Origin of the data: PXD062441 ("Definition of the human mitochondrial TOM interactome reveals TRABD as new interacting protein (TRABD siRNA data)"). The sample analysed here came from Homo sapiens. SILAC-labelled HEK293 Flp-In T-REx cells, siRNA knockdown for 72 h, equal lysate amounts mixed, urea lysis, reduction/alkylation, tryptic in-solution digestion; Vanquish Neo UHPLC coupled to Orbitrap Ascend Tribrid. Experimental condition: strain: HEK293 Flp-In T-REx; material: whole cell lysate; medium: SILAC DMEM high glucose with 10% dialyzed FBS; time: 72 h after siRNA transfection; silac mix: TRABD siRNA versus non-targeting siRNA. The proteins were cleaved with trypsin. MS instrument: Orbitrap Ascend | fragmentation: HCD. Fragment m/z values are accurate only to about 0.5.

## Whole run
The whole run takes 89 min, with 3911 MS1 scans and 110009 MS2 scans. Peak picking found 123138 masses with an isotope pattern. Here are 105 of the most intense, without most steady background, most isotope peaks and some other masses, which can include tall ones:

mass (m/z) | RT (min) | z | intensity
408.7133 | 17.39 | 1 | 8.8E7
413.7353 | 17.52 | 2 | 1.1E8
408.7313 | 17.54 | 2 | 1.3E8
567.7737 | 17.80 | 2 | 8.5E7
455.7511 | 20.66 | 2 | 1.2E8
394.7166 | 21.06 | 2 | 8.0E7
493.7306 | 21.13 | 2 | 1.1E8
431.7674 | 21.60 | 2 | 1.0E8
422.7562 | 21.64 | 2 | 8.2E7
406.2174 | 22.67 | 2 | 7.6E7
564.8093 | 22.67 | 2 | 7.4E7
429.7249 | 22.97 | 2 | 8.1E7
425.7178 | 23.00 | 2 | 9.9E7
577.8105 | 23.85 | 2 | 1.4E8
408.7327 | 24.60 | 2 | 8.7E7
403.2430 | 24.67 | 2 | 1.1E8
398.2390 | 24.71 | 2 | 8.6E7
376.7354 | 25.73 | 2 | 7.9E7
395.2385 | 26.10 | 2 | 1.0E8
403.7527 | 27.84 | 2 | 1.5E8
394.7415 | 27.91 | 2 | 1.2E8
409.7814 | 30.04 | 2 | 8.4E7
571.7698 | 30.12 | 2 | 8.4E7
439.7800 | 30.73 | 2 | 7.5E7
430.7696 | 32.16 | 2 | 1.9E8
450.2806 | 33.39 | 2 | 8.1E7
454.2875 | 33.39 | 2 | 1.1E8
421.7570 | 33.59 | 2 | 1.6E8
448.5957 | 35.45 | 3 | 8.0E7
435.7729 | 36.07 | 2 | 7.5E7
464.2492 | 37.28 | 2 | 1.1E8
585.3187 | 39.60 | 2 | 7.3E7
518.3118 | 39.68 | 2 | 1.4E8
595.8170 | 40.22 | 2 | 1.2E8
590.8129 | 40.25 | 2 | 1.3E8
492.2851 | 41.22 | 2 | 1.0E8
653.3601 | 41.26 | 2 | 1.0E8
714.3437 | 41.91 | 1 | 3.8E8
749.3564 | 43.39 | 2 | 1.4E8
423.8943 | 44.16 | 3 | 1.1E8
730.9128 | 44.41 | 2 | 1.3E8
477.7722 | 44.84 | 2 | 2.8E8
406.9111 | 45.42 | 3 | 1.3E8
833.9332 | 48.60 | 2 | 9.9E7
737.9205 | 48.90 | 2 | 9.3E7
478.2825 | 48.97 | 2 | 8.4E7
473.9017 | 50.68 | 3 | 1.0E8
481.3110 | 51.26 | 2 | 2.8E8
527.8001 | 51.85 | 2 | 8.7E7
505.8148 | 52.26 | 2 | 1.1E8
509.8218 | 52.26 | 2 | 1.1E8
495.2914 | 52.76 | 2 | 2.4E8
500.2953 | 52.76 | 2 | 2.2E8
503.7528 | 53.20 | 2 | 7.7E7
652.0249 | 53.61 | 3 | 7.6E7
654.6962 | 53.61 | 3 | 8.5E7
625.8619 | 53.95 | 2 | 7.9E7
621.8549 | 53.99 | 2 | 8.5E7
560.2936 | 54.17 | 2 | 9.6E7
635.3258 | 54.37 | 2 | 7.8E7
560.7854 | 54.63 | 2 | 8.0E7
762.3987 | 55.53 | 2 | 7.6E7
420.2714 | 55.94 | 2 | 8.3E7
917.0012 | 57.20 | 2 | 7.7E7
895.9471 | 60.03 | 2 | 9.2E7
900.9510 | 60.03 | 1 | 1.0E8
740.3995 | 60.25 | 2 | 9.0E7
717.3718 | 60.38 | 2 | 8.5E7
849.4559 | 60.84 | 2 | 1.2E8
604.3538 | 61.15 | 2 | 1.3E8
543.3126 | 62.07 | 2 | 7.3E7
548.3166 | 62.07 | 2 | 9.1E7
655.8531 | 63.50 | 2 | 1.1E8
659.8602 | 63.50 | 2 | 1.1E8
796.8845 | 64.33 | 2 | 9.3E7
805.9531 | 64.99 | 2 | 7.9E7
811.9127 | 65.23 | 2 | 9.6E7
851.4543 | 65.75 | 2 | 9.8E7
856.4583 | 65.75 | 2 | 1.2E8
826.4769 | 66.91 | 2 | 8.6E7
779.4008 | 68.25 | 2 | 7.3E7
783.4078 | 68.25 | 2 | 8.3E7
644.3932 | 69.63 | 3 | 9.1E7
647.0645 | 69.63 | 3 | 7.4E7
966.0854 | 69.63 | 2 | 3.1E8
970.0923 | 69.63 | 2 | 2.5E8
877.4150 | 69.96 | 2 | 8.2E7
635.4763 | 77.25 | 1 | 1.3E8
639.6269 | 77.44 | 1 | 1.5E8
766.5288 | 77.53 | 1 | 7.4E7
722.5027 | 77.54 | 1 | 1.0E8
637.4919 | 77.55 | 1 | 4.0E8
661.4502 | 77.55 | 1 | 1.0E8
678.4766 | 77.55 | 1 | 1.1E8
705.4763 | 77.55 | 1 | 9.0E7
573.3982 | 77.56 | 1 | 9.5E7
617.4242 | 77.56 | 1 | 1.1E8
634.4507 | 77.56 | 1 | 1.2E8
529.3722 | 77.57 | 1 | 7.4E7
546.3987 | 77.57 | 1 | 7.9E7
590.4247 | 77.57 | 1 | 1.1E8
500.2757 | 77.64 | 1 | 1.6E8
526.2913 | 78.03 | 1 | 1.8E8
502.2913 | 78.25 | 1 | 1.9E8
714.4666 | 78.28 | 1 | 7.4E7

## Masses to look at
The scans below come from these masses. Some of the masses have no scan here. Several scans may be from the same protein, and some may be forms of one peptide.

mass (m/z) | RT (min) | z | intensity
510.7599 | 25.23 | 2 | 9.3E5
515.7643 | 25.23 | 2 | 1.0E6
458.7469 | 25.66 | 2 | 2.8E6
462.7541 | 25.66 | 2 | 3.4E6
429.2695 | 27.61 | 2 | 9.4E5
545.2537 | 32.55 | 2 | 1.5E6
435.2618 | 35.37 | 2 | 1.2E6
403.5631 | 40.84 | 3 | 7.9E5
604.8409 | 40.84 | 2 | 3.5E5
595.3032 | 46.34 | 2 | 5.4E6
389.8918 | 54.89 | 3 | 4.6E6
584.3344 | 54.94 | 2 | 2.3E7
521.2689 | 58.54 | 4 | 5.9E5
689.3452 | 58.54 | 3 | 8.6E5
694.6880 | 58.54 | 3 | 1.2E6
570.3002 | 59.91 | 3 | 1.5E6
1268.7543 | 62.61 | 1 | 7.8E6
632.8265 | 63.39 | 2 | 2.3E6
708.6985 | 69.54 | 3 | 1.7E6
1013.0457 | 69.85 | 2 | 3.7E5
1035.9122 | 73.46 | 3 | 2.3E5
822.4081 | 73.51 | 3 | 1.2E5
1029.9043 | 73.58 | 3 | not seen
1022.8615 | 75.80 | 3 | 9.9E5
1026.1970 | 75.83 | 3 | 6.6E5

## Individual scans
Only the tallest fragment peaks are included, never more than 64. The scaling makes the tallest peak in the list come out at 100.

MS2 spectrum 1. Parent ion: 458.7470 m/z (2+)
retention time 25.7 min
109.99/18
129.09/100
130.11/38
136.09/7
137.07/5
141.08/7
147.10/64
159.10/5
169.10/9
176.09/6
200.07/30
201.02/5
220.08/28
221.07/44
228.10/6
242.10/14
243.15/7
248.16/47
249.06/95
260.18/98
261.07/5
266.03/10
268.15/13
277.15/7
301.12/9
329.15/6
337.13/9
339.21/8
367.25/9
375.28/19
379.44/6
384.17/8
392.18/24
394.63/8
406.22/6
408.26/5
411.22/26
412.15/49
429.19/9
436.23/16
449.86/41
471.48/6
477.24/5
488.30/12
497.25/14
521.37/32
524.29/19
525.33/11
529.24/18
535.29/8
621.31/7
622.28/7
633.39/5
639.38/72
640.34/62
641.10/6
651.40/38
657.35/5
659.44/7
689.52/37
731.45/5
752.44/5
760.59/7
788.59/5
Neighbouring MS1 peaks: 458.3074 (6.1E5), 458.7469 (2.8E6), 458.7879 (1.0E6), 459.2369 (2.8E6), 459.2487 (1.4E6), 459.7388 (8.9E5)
Proposed peptides:
#1 QHYIDLK - 99%
Marked peaks: 129.09 [y(1)-H2O+]; 260.18 [y(2)+]; 249.06 [b(2)-NH3+]; 639.38 [b(5)-H2O+]; 147.10 [y(1)+]; 412.15 [b(3)-NH3+]; 248.16 [b(2)-H2O+]; 449.86 [precursor-H2O++]; 651.40 [y(5)+]; 411.22 [b(3)-H2O+]; 375.28 [y(3)+]; 524.29 [b(4)-H2O+]; 109.99 [Imm-H]; 242.10 [y(2)-H2O+]; 488.30 [y(4)+]; 266.03 [b(2)+]; 429.19 [b(3)+]; 394.63 [y(6)++]; 136.09 [Imm-Y]; 657.35 [b(5)+]; 788.59 [y(6)+]; 633.39 [y(5)-H2O+]; 752.44 [b(6)-H2O+]

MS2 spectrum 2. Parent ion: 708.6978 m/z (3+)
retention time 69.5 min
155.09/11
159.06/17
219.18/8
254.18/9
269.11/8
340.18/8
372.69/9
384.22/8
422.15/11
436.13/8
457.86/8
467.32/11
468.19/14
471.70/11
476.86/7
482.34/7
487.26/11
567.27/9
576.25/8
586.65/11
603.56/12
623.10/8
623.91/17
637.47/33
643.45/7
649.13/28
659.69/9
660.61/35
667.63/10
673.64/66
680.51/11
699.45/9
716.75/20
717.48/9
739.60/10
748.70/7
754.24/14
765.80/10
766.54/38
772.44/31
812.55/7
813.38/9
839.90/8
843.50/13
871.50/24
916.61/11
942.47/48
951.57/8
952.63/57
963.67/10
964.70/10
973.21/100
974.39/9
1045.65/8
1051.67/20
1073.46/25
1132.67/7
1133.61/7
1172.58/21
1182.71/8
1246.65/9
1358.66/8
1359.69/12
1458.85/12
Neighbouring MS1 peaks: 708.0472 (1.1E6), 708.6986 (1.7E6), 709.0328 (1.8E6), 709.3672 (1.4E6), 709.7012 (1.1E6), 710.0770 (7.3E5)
Proposed peptides:
#1 YMHSGPVVAMVWEGLNVVK[+8.0142] - 99%
Marked peaks: 952.63 [y(8)+]; 942.47 [b(9)+]; 766.54 [y(7)+]; 637.47 [y(6)+]; 772.44 [b(7)+]; 1073.46 [b(10)+]; 871.50 [b(8)+]; 1172.58 [b(11)+]; 1051.67 [y(9)+]; 159.06 [Imm-W]; 843.50 [a(8)+]; 586.65 [b(11)++]; 467.32 [y(4)+]; 471.70 [b(9)++]; 155.09 [y(1)+]; 717.48 [y(13)-H2O++]; 254.18 [y(2)+]; 1182.71 [y(10)+]; 576.25 [b(5)+]; 1358.66 [b(12)+]; 476.86 [y(8)++]

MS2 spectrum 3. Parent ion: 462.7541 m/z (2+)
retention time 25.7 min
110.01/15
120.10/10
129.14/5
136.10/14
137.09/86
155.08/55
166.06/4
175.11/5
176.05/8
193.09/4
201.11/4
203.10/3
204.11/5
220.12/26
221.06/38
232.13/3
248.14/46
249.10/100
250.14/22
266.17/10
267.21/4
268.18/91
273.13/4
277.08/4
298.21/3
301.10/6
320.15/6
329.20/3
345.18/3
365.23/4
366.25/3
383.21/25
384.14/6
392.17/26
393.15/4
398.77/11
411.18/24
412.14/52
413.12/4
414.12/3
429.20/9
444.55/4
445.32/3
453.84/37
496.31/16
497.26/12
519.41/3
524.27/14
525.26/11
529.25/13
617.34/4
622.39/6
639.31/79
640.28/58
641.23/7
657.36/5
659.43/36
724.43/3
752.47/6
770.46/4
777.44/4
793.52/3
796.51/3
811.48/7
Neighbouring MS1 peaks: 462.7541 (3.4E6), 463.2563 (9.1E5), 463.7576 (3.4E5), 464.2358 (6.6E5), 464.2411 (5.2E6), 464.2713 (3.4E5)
Against scan 1, this peptide measures about 8.01 Da heavier. Recurring here: that scan's b(2)+, b(3)+ and b(5)+. Shifted by that mass: that scan's y(1)+ to 155.08, y(2)+ to 268.18, y(3)+ to 383.21, y(4)+ to 496.31, y(5)+ to 659.43.
Proposed peptides:
#1 QHYIDLK[+8.0142] - 99%
Marked peaks: 249.10 [b(2)-NH3+ or y(4)++]; 268.18 [y(2)+]; 137.09 [y(1)-H2O+]; 639.31 [b(5)-H2O+]; 155.08 [y(1)+]; 412.14 [b(3)-NH3+]; 248.14 [b(2)-H2O+]; 453.84 [precursor-H2O++]; 659.43 [y(5)+]; 383.21 [y(3)+]; 411.18 [b(3)-H2O+]; 496.31 [y(4)+]; 110.01 [Imm-H]; 136.10 [Imm-Y]; 524.27 [b(4)-H2O+]; 398.77 [y(6)++]; 266.17 [b(2)+]; 429.20 [b(3)+]; 384.14 [y(3)+ iso1]; 657.36 [b(5)+]; 365.23 [y(3)-H2O+]; 770.46 [b(6)+]; 413.12 [b(3)-NH3+ iso1]; 796.51 [y(6)+]

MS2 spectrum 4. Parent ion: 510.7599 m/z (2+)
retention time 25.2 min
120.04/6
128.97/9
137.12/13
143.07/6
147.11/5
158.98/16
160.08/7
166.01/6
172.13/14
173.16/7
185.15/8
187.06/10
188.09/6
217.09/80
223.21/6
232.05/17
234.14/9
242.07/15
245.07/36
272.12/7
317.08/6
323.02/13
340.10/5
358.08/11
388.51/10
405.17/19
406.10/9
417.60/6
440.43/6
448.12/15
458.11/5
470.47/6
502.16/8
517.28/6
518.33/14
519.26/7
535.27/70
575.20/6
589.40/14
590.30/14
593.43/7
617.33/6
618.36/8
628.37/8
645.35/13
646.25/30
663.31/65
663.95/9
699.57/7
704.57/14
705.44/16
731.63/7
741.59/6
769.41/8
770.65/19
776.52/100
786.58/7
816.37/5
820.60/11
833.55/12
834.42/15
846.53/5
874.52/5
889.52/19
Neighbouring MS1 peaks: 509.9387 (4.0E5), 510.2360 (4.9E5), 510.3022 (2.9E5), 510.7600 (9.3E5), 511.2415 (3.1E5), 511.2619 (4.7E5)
Proposed peptides:
#1 MLLQSSEGR - 99%
Marked peaks: 776.52 [y(7)+]; 217.09 [a(2)+]; 535.27 [y(5)+]; 663.31 [y(6)+]; 245.07 [b(2)+]; 646.25 [y(6)-NH3+]; 889.52 [y(8)+]; 232.05 [y(2)+]; 448.12 [y(4)+]; 645.35 [y(6)-H2O+]; 358.08 [b(3)+]; 517.28 [y(5)-H2O+]; 846.53 [b(8)+]; 340.10 [b(3)-H2O+]

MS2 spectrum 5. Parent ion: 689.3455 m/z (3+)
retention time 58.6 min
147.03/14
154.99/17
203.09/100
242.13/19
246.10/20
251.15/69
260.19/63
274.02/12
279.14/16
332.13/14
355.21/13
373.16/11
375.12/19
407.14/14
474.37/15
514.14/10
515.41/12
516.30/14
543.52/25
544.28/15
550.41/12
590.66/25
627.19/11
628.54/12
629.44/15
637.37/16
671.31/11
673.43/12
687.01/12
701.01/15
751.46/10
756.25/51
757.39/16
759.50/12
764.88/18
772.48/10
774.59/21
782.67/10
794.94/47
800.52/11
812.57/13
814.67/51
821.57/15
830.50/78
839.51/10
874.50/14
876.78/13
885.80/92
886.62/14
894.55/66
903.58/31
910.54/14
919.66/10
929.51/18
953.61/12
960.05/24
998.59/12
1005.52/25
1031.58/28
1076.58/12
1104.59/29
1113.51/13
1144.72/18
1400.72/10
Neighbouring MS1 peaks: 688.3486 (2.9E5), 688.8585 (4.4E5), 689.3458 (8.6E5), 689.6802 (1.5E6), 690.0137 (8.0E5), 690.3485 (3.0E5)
Proposed peptides:
#1 FMQASEDLLKEHYVDLK - 99%
Marked peaks: 830.50 [y(14)++]; 251.15 [a(2)+]; 894.55 [y(15)++]; 260.19 [y(2)+]; 794.94 [y(13)++]; 903.58 [y(7)+]; 1031.58 [y(8)+]; 960.05 [y(16)++]; 774.59 [y(6)+]; 242.13 [y(2)-H2O+]; 375.12 [y(3)+]; 1144.72 [y(9)+]; 637.37 [y(5)+]; 279.14 [b(2)+]; 474.37 [y(4)+]; 821.57 [y(14)-H2O++]; 629.44 [y(10)++]; 516.30 [y(8)++]; 147.03 [y(1)+]; 407.14 [b(3)+]; 687.01 [y(11)++]; 751.46 [y(12)++]

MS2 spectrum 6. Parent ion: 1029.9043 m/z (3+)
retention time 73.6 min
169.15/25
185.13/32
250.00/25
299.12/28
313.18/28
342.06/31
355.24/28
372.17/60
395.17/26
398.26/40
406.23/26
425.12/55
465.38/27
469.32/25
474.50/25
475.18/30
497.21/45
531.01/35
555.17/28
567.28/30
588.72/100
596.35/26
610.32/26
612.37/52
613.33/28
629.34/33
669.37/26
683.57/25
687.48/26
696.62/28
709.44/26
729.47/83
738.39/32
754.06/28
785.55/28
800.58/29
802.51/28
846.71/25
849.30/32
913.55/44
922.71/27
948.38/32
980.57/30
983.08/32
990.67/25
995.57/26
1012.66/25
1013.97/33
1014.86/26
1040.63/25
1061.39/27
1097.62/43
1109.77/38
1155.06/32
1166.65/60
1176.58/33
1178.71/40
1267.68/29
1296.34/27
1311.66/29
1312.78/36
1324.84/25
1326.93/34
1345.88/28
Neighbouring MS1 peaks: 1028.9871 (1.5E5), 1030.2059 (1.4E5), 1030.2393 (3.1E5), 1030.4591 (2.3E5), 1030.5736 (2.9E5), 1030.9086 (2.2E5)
Proposed peptides:
#1 SGGPVVVLVQLEREEEVTGPVIAPLFPQK - 99%
Marked peaks: 729.47 [y(6)+]; 1166.65 [y(11)+]; 372.17 [y(3)+]; 497.21 [b(6)+]; 913.55 [y(8)+]; 1178.71 [b(12)+]; 398.26 [b(5)+]; 1109.77 [y(10)+]; 800.58 [y(7)+]; 1267.68 [y(12)+]; 299.12 [b(4)+]; 355.24 [y(3)-NH3+ or b(8)++]; 1345.88 [y(24)++]; 1296.34 [y(23)++]; 596.35 [b(7)+]; 709.44 [b(8)+]; 1012.66 [y(9)+]

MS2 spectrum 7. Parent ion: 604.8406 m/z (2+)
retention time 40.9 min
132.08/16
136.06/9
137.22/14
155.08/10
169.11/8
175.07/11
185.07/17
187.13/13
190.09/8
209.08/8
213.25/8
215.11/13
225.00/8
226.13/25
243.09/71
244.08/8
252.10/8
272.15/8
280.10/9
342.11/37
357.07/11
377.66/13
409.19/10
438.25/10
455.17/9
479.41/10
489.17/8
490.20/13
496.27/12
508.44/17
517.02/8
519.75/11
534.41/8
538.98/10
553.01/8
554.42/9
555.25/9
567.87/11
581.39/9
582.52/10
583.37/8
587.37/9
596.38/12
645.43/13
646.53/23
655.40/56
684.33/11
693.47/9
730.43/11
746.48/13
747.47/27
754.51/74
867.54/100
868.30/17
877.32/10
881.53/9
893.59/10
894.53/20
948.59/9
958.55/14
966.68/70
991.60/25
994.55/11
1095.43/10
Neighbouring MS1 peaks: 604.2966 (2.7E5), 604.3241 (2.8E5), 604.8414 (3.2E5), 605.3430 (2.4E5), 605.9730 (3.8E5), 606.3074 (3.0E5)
Proposed peptides:
#1 NQVLVFVHSR[+10.0083] - 99%
Marked peaks: 867.54 [y(7)+]; 754.51 [y(6)+]; 243.09 [b(2)+]; 966.68 [y(8)+]; 655.40 [y(5)+]; 342.11 [b(3)+]; 226.13 [b(2)-NH3+]; 185.07 [y(1)+]; 508.44 [y(4)+]; 215.11 [a(2)+]; 684.33 [b(6)-NH3+]; 438.25 [b(4)-NH3+]; 409.19 [y(3)+]; 554.42 [b(5)+]; 455.17 [b(4)+]; 948.59 [y(8)-H2O+]; 225.00 [b(2)-H2O+]; 272.15 [y(2)+]

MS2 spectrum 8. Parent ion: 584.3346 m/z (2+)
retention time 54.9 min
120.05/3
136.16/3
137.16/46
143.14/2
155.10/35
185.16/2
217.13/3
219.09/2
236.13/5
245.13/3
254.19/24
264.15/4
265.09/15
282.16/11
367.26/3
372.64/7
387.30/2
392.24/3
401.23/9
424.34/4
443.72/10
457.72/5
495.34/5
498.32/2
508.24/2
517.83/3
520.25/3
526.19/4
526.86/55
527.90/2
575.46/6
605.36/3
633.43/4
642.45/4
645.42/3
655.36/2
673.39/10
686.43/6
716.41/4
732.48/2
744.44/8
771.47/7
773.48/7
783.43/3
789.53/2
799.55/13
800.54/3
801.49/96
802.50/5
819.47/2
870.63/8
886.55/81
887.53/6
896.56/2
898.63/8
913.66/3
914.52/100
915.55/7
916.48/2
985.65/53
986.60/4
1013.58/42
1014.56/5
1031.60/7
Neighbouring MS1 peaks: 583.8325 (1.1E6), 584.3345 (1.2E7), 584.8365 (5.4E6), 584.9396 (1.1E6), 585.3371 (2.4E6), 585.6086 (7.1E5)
Proposed peptides:
#1 DR[+10.0083]PFFAGLVK[+8.0142] - 99%
Marked peaks: 914.52 [b(8)+]; 801.49 [b(7)+]; 886.55 [y(8)+]; 526.86 [y(9)++]; 137.16 [y(1)-H2O+]; 1013.58 [b(9)+]; 155.10 [y(1)+]; 254.19 [y(2)+ or a(2)+]; 265.09 [b(2)-NH3+]; 282.16 [b(2)+]; 443.72 [y(8)++]; 673.39 [b(5)+]; 401.23 [b(7)++]; 744.44 [b(6)+]; 915.55 [b(8)+ iso1]; 771.47 [y(7)-H2O+]; 575.46 [precursor-H2O++]; 887.53 [y(8)+ iso1]; 802.50 [b(7)+ iso1]; 495.34 [y(5)+]; 236.13 [y(2)-H2O+]; 1014.56 [b(9)+ iso1]; 424.34 [y(4)+]; 716.41 [a(6)+]; 642.45 [y(6)+]; 526.19 [b(4)+]; 264.15 [b(2)-H2O+]; 645.42 [a(5)+]; 120.05 [Imm-F]; 783.43 [b(7)-H2O+]; 367.26 [y(3)+]; 789.53 [y(7)+]; 896.56 [b(8)-H2O+]; 655.36 [b(5)-H2O+]; 508.24 [b(4)-H2O+]; 498.32 [a(4)+]

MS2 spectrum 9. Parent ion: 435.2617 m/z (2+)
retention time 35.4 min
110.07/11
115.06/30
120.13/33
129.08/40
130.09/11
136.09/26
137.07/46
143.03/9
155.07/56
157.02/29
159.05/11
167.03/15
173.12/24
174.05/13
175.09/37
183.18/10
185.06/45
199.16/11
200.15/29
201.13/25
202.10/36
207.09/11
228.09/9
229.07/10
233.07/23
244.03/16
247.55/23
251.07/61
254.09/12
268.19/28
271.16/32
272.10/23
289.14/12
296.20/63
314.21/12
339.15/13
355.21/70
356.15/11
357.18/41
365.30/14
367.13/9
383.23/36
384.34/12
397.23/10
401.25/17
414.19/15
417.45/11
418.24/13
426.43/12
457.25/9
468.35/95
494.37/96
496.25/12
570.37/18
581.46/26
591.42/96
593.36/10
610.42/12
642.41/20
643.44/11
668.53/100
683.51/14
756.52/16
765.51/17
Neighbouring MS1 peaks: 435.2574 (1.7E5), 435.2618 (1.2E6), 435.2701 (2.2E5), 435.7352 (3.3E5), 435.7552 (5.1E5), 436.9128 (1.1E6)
Proposed peptides:
#1 SNSLISIK[+8.0142] - 99%
Marked peaks: 668.53 [y(6)+]; 468.35 [y(4)+]; 355.21 [y(3)+]; 155.07 [y(1)+]; 137.07 [y(1)-H2O+]; 185.06 [b(2)-NH3+]; 202.10 [b(2)+]; 271.16 [b(3)-H2O+]; 268.19 [y(2)+]; 581.46 [y(5)+]; 765.51 [y(7)-NH3+]; 426.43 [precursor-H2O++]; 289.14 [b(3)+]; 356.15 [y(3)+ iso1]

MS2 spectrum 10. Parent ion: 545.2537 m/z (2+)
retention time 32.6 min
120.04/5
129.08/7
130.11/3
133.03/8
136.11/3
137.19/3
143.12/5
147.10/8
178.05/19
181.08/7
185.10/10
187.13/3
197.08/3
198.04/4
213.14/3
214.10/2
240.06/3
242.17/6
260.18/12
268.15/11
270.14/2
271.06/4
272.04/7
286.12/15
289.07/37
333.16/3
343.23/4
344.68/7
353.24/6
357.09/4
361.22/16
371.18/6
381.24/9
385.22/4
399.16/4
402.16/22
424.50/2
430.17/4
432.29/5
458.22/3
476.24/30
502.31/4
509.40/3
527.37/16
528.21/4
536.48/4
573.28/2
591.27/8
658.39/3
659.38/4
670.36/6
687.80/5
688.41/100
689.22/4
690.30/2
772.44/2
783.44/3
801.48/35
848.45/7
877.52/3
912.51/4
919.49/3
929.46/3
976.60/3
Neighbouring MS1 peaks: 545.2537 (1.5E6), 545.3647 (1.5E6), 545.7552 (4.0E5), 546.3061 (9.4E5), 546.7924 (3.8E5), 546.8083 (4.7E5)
Proposed peptides:
#1 C[+57.0215]QLPDGSFR[+10.0083] - 99%
Marked peaks: 688.41 [y(6)+]; 289.07 [b(2)+]; 801.48 [y(7)+]; 476.24 [y(4)+]; 402.16 [b(3)+]; 185.10 [y(1)+]; 133.03 [a(1)+]; 591.27 [y(5)+]; 344.68 [y(6)++]; 272.04 [b(2)-NH3+]; 670.36 [y(6)-H2O+]; 120.04 [Imm-F]; 689.22 [y(6)+ iso1]; 912.51 [y(8)-NH3+]; 271.06 [b(2)-H2O+]; 385.22 [b(3)-NH3+]; 783.44 [y(7)-H2O+]; 458.22 [y(4)-H2O+]; 929.46 [y(8)+]; 573.28 [y(5)-H2O+]

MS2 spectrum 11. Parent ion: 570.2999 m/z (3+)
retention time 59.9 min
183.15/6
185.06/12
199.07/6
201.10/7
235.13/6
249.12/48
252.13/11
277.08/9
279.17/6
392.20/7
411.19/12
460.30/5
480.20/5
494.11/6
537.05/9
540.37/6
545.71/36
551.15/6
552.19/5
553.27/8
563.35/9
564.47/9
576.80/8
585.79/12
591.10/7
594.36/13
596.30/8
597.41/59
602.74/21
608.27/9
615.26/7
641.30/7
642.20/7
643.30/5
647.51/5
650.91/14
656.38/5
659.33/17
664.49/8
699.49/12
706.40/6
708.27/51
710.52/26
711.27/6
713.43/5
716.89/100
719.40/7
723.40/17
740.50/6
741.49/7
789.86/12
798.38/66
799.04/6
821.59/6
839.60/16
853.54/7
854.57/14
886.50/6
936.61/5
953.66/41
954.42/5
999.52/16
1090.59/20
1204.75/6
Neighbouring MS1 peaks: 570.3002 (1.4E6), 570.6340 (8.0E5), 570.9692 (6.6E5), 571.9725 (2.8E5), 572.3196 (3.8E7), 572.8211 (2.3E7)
Proposed peptides:
#1 LYDLNHNEIGELIR[+10.0083] - 99%
Marked peaks: 716.89 [y(12)++]; 798.38 [y(13)++]; 597.41 [y(5)+]; 249.12 [a(2)+]; 953.66 [y(8)+]; 545.71 [y(9)++]; 710.52 [y(6)+]; 602.74 [y(10)++]; 1090.59 [y(9)+]; 659.33 [y(11)++]; 839.60 [y(7)+]; 999.52 [b(8)+]; 185.06 [y(1)+]; 411.19 [y(3)+]; 277.08 [b(2)+]; 537.05 [y(9)-H2O++]; 392.20 [b(3)+]; 706.40 [b(12)++]; 540.37 [y(4)+]; 1204.75 [y(10)+]

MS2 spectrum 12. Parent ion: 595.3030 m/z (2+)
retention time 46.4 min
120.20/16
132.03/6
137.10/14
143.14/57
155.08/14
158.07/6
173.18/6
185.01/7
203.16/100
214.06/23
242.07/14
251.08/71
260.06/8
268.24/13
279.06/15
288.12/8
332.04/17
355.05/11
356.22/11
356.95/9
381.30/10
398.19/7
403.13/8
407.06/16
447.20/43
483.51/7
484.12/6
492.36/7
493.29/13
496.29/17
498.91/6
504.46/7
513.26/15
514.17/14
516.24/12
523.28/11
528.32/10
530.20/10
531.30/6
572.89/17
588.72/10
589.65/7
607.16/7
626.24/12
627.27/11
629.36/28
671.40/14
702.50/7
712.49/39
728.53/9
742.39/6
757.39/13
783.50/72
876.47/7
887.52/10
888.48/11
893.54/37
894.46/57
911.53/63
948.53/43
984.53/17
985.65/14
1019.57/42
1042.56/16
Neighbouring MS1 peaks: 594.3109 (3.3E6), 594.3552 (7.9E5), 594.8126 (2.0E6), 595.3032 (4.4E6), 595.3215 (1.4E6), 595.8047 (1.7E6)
Against scan 5, this peptide measures about 876.42 Da lighter. The peaks in common include that scan's b(2)+ and b(3)+. Shifted by that mass, divided by the ion's charge: scan 5's y(8)+ to 155.08 (y(1)+ here), y(9)+ to 268.24 (y(2)+ here), y(13)++ to 356.95 (y(6)++ here).
Proposed peptides:
#1 FMQASEDLLK[+8.0142] - 99%
Marked peaks: 783.50 [y(7)+]; 251.08 [a(2)+]; 911.53 [y(8)+]; 712.49 [y(6)+]; 496.29 [y(4)+]; 407.06 [b(3)+]; 1042.56 [y(9)+]; 279.06 [b(2)+]; 155.08 [y(1)+]; 137.10 [y(1)-H2O+]; 268.24 [y(2)+]; 381.30 [y(3)+]; 356.95 [y(6)++]

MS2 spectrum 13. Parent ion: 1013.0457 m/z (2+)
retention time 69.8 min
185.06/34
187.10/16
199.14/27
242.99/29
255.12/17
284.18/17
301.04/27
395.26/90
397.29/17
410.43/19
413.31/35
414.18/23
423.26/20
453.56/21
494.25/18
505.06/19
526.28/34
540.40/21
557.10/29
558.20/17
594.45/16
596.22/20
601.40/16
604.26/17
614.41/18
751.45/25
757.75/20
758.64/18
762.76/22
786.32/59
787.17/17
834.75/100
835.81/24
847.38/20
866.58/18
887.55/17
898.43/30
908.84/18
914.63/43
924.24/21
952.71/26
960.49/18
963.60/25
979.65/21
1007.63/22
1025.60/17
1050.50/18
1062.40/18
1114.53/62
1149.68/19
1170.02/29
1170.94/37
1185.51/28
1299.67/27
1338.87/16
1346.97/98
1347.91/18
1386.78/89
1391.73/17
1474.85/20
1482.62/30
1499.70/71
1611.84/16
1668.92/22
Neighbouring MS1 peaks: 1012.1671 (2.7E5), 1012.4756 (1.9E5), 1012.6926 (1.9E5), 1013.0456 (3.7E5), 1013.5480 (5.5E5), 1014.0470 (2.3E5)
Proposed peptides:
#1 GLIEIISNAAEYENIPIR[+10.0083] - 99%
Marked peaks: 395.26 [y(3)+]; 1386.78 [y(12)+]; 1499.70 [y(13)+]; 1114.53 [y(9)+]; 914.63 [y(7)+]; 413.31 [b(4)+]; 526.28 [b(5)+]; 185.06 [y(1)+]; 1185.51 [y(10)+]; 1299.67 [y(11)+]; 751.45 [y(6)+]; 284.18 [b(3)+]; 604.26 [y(5)-H2O+]; 1025.60 [y(8)-H2O+]

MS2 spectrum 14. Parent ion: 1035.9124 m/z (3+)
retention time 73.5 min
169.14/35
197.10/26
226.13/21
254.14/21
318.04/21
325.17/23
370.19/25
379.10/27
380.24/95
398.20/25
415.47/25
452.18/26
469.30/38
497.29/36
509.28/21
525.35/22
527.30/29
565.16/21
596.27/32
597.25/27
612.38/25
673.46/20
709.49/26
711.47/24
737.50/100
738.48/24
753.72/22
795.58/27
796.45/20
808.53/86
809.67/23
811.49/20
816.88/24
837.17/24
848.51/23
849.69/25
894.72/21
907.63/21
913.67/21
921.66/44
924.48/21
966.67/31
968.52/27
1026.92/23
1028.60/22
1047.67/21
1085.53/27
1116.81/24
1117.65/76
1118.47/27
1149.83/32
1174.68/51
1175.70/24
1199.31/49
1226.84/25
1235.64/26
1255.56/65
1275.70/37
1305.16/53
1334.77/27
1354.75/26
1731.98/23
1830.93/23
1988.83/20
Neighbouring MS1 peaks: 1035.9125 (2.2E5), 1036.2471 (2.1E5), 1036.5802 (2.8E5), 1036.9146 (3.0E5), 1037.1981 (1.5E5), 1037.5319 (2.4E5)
Against scan 6, the neutral mass is about 18.02 Da heavier. Recurring here: scan 6's b(5)+, b(6)+, b(7)+ and b(8)+. Moved by the same mass, divided by the ion's charge: scan 6's y(23)++ to 1305.16.
Proposed peptides:
#1 SGGPVVVLVQLER[+10.0083]EEEVTGPVIAPLFPQK[+8.0142] - 99%
Marked peaks: 737.50 [y(6)+ or b(14)++]; 380.24 [y(3)+]; 808.53 [y(7)+ or b(9)+]; 1117.65 [y(10)+]; 1255.56 [y(22)++]; 1305.16 [y(23)++]; 1174.68 [y(11)+]; 1199.31 [y(21)++]; 921.66 [y(8)+]; 1275.70 [y(12)+]; 497.29 [b(6)+]; 1149.83 [y(20)++ or b(22)++]; 596.27 [b(7)+]; 966.67 [b(18)++]; 527.30 [y(4)+]; 1085.53 [y(19)++]; 1118.47 [y(10)+ iso1]; 1354.75 [y(24)++ or b(26)-H2O++]; 709.49 [b(8)+]; 370.19 [a(5)+]; 398.20 [b(5)+]; 1175.70 [y(11)+ iso1]; 816.88 [y(15)++]; 1731.98 [b(16)+]; 1830.93 [b(17)+]; 525.35 [b(11)++]; 509.28 [y(4)-H2O+]

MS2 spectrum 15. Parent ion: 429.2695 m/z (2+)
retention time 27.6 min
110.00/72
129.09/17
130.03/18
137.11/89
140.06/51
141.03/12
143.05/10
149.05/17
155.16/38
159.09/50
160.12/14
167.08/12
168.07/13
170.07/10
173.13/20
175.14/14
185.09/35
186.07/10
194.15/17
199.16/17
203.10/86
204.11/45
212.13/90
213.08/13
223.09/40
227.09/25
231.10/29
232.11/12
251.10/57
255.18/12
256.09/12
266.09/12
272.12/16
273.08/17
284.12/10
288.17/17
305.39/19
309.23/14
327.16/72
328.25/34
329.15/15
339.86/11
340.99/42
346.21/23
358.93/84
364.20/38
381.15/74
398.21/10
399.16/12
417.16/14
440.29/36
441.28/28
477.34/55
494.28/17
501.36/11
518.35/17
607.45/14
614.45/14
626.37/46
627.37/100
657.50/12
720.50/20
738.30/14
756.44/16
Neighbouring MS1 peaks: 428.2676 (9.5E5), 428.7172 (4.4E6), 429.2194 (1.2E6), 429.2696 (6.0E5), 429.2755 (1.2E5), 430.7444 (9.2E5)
Proposed peptides:
#1 HLILPEK[+8.0142] - 99%
Marked peaks: 137.11 [y(1)-H2O+]; 381.15 [y(3)+]; 251.10 [b(2)+]; 477.34 [b(4)+]; 223.09 [a(2)+]; 155.16 [y(1)+]; 364.20 [b(3)+]; 346.21 [b(3)-H2O+]; 720.50 [y(6)+]; 494.28 [y(4)+]; 607.45 [y(5)+]; 266.09 [y(2)-H2O+]; 284.12 [y(2)+]

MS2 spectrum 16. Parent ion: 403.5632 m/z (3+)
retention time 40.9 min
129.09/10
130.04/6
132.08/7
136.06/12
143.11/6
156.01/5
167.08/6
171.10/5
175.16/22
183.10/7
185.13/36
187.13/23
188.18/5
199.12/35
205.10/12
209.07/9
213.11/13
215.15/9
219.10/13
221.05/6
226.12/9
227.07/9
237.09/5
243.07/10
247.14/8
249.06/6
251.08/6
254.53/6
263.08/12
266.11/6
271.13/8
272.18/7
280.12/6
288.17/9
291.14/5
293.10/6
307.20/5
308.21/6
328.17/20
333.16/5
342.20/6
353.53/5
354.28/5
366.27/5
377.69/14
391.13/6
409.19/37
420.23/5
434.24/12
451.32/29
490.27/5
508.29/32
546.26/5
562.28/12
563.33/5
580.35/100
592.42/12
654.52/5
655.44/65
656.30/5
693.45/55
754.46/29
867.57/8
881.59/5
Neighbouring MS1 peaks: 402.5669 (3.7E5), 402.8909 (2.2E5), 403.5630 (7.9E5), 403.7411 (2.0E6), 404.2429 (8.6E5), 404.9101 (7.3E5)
Same neutral mass as scan 7, in a different charge state and at about the same time. Shared peaks include scan 7's b(2)+, b(3)+, y(1)+, y(3)+, y(4)+, y(5)+, y(6)+ and y(7)+.
Proposed peptides:
#1 NQVLVFVHSR[+10.0083] - 99%
Marked peaks: 655.44 [y(5)+]; 409.19 [y(3)+]; 185.13 [y(1)+]; 508.29 [y(4)+]; 754.46 [y(6)+]; 328.17 [y(5)++]; 377.69 [y(6)++]; 205.10 [y(3)++]; 434.24 [y(7)++]; 243.07 [b(2)+]; 226.12 [b(2)-NH3+]; 215.15 [a(2)+]; 867.57 [y(7)+]; 342.20 [b(3)+]; 167.08 [y(1)-H2O+]; 490.27 [y(4)-H2O+]; 656.30 [y(5)+ iso1]

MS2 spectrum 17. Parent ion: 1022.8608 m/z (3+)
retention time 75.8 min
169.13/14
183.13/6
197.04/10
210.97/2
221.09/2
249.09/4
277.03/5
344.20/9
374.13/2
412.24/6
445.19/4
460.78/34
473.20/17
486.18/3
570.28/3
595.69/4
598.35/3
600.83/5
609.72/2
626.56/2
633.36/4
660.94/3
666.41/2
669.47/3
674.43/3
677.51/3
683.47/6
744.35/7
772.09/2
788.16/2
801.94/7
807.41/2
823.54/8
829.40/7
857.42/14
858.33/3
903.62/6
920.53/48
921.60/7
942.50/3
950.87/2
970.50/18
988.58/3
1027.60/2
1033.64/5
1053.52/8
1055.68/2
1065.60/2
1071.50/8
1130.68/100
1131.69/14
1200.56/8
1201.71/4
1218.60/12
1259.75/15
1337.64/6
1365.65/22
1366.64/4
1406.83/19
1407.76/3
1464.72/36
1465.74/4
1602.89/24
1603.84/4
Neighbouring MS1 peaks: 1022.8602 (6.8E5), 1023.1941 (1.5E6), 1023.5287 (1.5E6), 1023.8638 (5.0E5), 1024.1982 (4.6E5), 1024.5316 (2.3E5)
Proposed peptides:
#1 YAQDEHLITFFVPVFEPLPPQYFIR - 99%
Marked peaks: 1130.68 [y(9)+]; 920.53 [y(7)+]; 1464.72 [b(12)+]; 460.78 [y(7)++]; 1602.89 [y(13)+]; 1365.65 [b(11)+]; 1406.83 [y(11)+]; 970.50 [b(8)+]; 1259.75 [y(10)+]; 857.42 [b(7)+]; 1131.69 [y(9)+ iso1]; 1218.60 [b(10)+]; 823.54 [y(6)+]; 1200.56 [b(10)-H2O+]; 1071.50 [b(9)+]; 1053.52 [b(9)-H2O+]; 801.94 [y(13)++]; 744.35 [b(6)+]; 829.40 [a(7)+]; 921.60 [y(7)+ iso1]; 412.24 [y(6)++]; 1337.64 [a(11)+]; 683.47 [b(11)++]; 1033.64 [y(8)+]; 1465.74 [b(12)+ iso1]; 1603.84 [y(13)+ iso1]; 1366.64 [b(11)+ iso1]; 1201.71 [b(10)-H2O+ iso1]; 942.50 [a(8)+]; 598.35 [y(4)+]; 858.33 [b(7)+ iso1]

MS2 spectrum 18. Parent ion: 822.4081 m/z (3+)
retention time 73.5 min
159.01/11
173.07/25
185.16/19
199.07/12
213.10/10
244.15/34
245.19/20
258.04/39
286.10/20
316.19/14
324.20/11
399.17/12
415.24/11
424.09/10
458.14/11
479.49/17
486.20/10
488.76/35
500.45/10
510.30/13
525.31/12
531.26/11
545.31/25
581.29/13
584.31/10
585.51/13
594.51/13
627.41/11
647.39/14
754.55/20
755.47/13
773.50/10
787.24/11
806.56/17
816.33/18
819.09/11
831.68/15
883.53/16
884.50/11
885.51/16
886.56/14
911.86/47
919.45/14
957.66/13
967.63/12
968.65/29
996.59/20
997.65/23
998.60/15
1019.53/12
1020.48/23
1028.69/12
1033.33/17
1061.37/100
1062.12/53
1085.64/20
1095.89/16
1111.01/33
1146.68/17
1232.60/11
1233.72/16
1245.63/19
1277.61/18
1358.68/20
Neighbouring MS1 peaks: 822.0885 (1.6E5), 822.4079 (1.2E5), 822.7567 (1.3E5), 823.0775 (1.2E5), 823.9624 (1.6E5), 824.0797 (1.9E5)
Proposed peptides:
#1 [+57.0215]-HLSDHLSELVEQTLSDLEQSK - 30%
#2 H[+57.0215]LSDHLSELVEQTLSDLEQSK - 5%
Same sequence; the site is what is uncertain.
Marked peaks, assuming the first: 488.76 [b(8)++]; 545.31 [b(9)++]; 1020.48 [y(9)+]; 1277.61 [y(11)+]; 806.56 [y(7)+]; 647.39 [b(5)+]; 919.45 [y(8)+]; 510.30 [b(4)+]; 324.20 [b(5)++]

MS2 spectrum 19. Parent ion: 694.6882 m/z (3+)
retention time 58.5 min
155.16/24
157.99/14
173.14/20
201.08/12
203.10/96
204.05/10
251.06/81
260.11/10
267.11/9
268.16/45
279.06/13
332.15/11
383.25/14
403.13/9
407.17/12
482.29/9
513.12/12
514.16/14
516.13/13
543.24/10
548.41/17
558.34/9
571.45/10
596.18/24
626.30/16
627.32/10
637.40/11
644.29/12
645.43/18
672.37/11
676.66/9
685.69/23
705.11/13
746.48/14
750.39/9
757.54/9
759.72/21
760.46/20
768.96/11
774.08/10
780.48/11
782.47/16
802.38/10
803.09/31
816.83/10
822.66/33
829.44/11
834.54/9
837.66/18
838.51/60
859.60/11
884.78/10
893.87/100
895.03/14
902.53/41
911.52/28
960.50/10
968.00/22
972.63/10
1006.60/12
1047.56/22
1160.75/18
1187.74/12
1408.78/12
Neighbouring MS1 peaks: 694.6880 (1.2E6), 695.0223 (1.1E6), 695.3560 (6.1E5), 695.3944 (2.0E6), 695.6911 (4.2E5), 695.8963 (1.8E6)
Against scan 5, this peptide measures about 16.03 Da heavier. Shared peaks include that scan's b(2)+ and b(3)+. Shifted by that mass, divided by the ion's charge: scan 5's y(8)+ to 1047.56, y(9)+ to 1160.75, y(10)++ to 637.40, y(12)++ to 759.72, y(13)++ to 803.09.
Proposed peptides:
#1 FMQASEDLLK[+8.0142]EHYVDLK[+8.0142] - 99%
Marked peaks: 251.06 [a(2)+]; 838.51 [y(14)++]; 268.16 [y(2)+]; 902.53 [y(15)++]; 803.09 [y(13)++]; 911.52 [y(7)+]; 155.16 [y(1)+]; 968.00 [y(16)++]; 1047.56 [y(8)+]; 759.72 [y(12)++]; 645.43 [y(5)+]; 1160.75 [y(9)+]; 782.47 [y(6)+]; 383.25 [y(3)+]; 279.06 [b(2)+]; 407.17 [b(3)+]; 637.40 [y(10)++]; 482.29 [y(4)+]

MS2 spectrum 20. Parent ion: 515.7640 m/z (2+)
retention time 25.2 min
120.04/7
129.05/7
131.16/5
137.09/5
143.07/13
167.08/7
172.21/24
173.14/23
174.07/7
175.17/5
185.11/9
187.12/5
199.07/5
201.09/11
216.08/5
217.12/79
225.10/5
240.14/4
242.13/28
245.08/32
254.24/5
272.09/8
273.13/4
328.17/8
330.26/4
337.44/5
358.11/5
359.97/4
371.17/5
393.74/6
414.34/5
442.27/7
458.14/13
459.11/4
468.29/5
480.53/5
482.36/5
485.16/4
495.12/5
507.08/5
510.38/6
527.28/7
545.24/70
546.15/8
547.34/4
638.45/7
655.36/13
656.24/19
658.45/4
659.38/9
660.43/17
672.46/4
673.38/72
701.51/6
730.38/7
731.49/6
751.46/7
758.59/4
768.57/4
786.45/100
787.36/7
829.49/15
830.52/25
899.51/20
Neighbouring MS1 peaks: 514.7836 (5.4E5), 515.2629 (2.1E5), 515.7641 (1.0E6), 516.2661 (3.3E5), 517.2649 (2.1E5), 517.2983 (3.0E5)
Compared with scan 4, this peptide measures about 10.01 Da heavier. Recurring here: that scan's b(2)+ and b(3)+. Shifted by that mass: that scan's y(2)+ to 242.13, y(4)+ to 458.14, y(5)+ to 545.24, y(6)+ to 673.38, y(7)+ to 786.45.
Proposed peptides:
#1 MLLQSSEGR[+10.0083] - 99%
Marked peaks: 786.45 [y(7)+]; 217.12 [a(2)+]; 673.38 [y(6)+]; 545.24 [y(5)+]; 245.08 [b(2)+]; 242.13 [y(2)+]; 899.51 [y(8)+]; 656.24 [y(6)-NH3+]; 660.43 [b(6)+]; 458.14 [y(4)+]; 655.36 [y(6)-H2O+]; 185.11 [y(1)+]; 546.15 [y(5)+ iso1]; 527.28 [y(5)-H2O+]; 787.36 [y(7)+ iso1]; 167.08 [y(1)-H2O+]; 393.74 [y(7)++]; 371.17 [y(3)+]; 468.29 [b(4)-H2O+]; 358.11 [b(3)+]; 225.10 [y(2)-NH3+]; 330.26 [a(3)+]; 459.11 [y(4)+ iso1]

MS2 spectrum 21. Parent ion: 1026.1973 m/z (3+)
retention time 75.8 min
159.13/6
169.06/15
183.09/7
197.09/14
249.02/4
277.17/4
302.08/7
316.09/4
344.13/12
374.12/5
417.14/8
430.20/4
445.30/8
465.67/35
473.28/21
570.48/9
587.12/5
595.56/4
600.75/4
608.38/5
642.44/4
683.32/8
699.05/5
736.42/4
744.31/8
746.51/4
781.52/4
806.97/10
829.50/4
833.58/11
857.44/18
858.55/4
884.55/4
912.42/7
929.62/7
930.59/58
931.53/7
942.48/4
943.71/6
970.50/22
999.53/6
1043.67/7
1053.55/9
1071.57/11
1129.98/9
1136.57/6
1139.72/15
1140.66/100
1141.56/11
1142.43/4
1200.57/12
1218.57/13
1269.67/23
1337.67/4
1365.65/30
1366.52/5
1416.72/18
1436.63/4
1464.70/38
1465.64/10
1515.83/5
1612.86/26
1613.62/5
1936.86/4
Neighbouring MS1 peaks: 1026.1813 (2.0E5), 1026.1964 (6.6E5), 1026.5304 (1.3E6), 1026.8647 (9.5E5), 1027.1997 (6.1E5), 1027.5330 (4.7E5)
Relative to scan 17, the neutral mass is about 10.01 Da heavier. Shared peaks include scan 17's b(6)+, b(7)+, b(8)+, b(9)+, b(10)+, b(11)+, b(11)++ and b(12)+. Shifted by that mass, divided by the ion's charge: that scan's y(4)+ to 608.38, y(6)+ to 833.58, y(7)+ to 930.59, y(7)++ to 465.67, y(8)+ to 1043.67.
Proposed peptides:
#1 YAQDEHLITFFVPVFEPLPPQYFIR[+10.0083] - 99%
Marked peaks: 1140.66 [y(9)+]; 930.59 [y(7)+]; 1464.70 [b(12)+]; 465.67 [y(7)++]; 1365.65 [b(11)+]; 1612.86 [y(13)+]; 1269.67 [y(10)+]; 970.50 [b(8)+]; 857.44 [b(7)+]; 1416.72 [y(11)+]; 1218.57 [b(10)+]; 1200.57 [b(10)-H2O+]; 1071.57 [b(9)+]; 1141.56 [y(9)+ iso1]; 833.58 [y(6)+]; 1465.64 [b(12)+ iso1]; 806.97 [y(13)++]; 1053.55 [b(9)-H2O+]; 744.31 [b(6)+]; 683.32 [b(11)++]; 445.30 [y(3)+]; 1043.67 [y(8)+]; 912.42 [y(7)-H2O+]; 931.53 [y(7)+ iso1]; 608.38 [y(4)+]; 1366.52 [b(11)+ iso1]; 1515.83 [y(12)+]; 781.52 [b(13)++]; 736.42 [y(5)+]; 1936.86 [b(16)+]; 1337.67 [a(11)+]; 858.55 [b(7)+ iso1]

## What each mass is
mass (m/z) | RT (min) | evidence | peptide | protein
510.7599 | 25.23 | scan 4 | MLLQSSEGR | SNRNP200
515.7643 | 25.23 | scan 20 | MLLQSSEGR[+10.0083] | SNRNP200
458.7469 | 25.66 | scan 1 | QHYIDLK | NME2 (or a close relative)
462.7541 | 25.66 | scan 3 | QHYIDLK[+8.0142] | NME2 (or a close relative)
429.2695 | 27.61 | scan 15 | HLILPEK[+8.0142] | SNRNP200
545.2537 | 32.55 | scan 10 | C[+57.0215]QLPDGSFR[+10.0083] | SNRNP200
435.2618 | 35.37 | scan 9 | SNSLISIK[+8.0142] | SNRNP200
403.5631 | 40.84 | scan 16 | NQVLVFVHSR[+10.0083] | SNRNP200
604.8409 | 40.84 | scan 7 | NQVLVFVHSR[+10.0083] | SNRNP200
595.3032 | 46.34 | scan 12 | FMQASEDLLK[+8.0142] | NME2 (or a close relative)
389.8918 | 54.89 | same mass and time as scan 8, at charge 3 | DR[+10.0083]PFFAGLVK[+8.0142] | NME2 (or a close relative)
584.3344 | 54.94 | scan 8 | DR[+10.0083]PFFAGLVK[+8.0142] | NME2 (or a close relative)
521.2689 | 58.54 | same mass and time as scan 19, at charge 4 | FMQASEDLLK[+8.0142]EHYVDLK[+8.0142] | NME2 (or a close relative)
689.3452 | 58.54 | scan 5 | FMQASEDLLKEHYVDLK | NME2 (or a close relative)
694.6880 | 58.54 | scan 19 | FMQASEDLLK[+8.0142]EHYVDLK[+8.0142] | NME2 (or a close relative)
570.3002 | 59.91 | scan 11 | LYDLNHNEIGELIR[+10.0083] | SNRNP200
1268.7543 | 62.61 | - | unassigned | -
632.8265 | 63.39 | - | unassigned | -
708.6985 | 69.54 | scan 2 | YMHSGPVVAMVWEGLNVVK[+8.0142] | NME2 (or a close relative)
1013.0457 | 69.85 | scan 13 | GLIEIISNAAEYENIPIR[+10.0083] | SNRNP200
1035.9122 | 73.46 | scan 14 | SGGPVVVLVQLER[+10.0083]EEEVTGPVIAPLFPQK[+8.0142] | SNRNP200
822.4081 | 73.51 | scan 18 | [+57.0215]-HLSDHLSELVEQTLSDLEQSK (only a guess) | SNRNP200, if the peptide is right
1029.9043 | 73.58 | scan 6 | SGGPVVVLVQLEREEEVTGPVIAPLFPQK | SNRNP200
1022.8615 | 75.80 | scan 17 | YAQDEHLITFFVPVFEPLPPQYFIR | SNRNP200
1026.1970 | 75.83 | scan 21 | YAQDEHLITFFVPVFEPLPPQYFIR[+10.0083] | SNRNP200

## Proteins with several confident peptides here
- Scans 1, 2, 3, 5, 8, 12 and 19: 5 peptides of Isoform 3 of Nucleoside diphosphate kinase B (NME2, P22392-2). These scans cover residues 40-85 and 165-171 of its 267 residues. Each could also come from a close relative.
- Scans 4, 6, 7, 9, 10, 11, 13, 14, 15, 16, 17, 20 and 21: 9 peptides of U5 small nuclear ribonucleoprotein 200 kDa helicase (SNRNP200, O75643). These scans cover residues 428-436, 719-728, 1153-1166, 1245-1269, 1288-1294, 1367-1375, 1844-1861, 2031-2059 and 2073-2080 of its 2136 residues. Scan 18 may belong here too.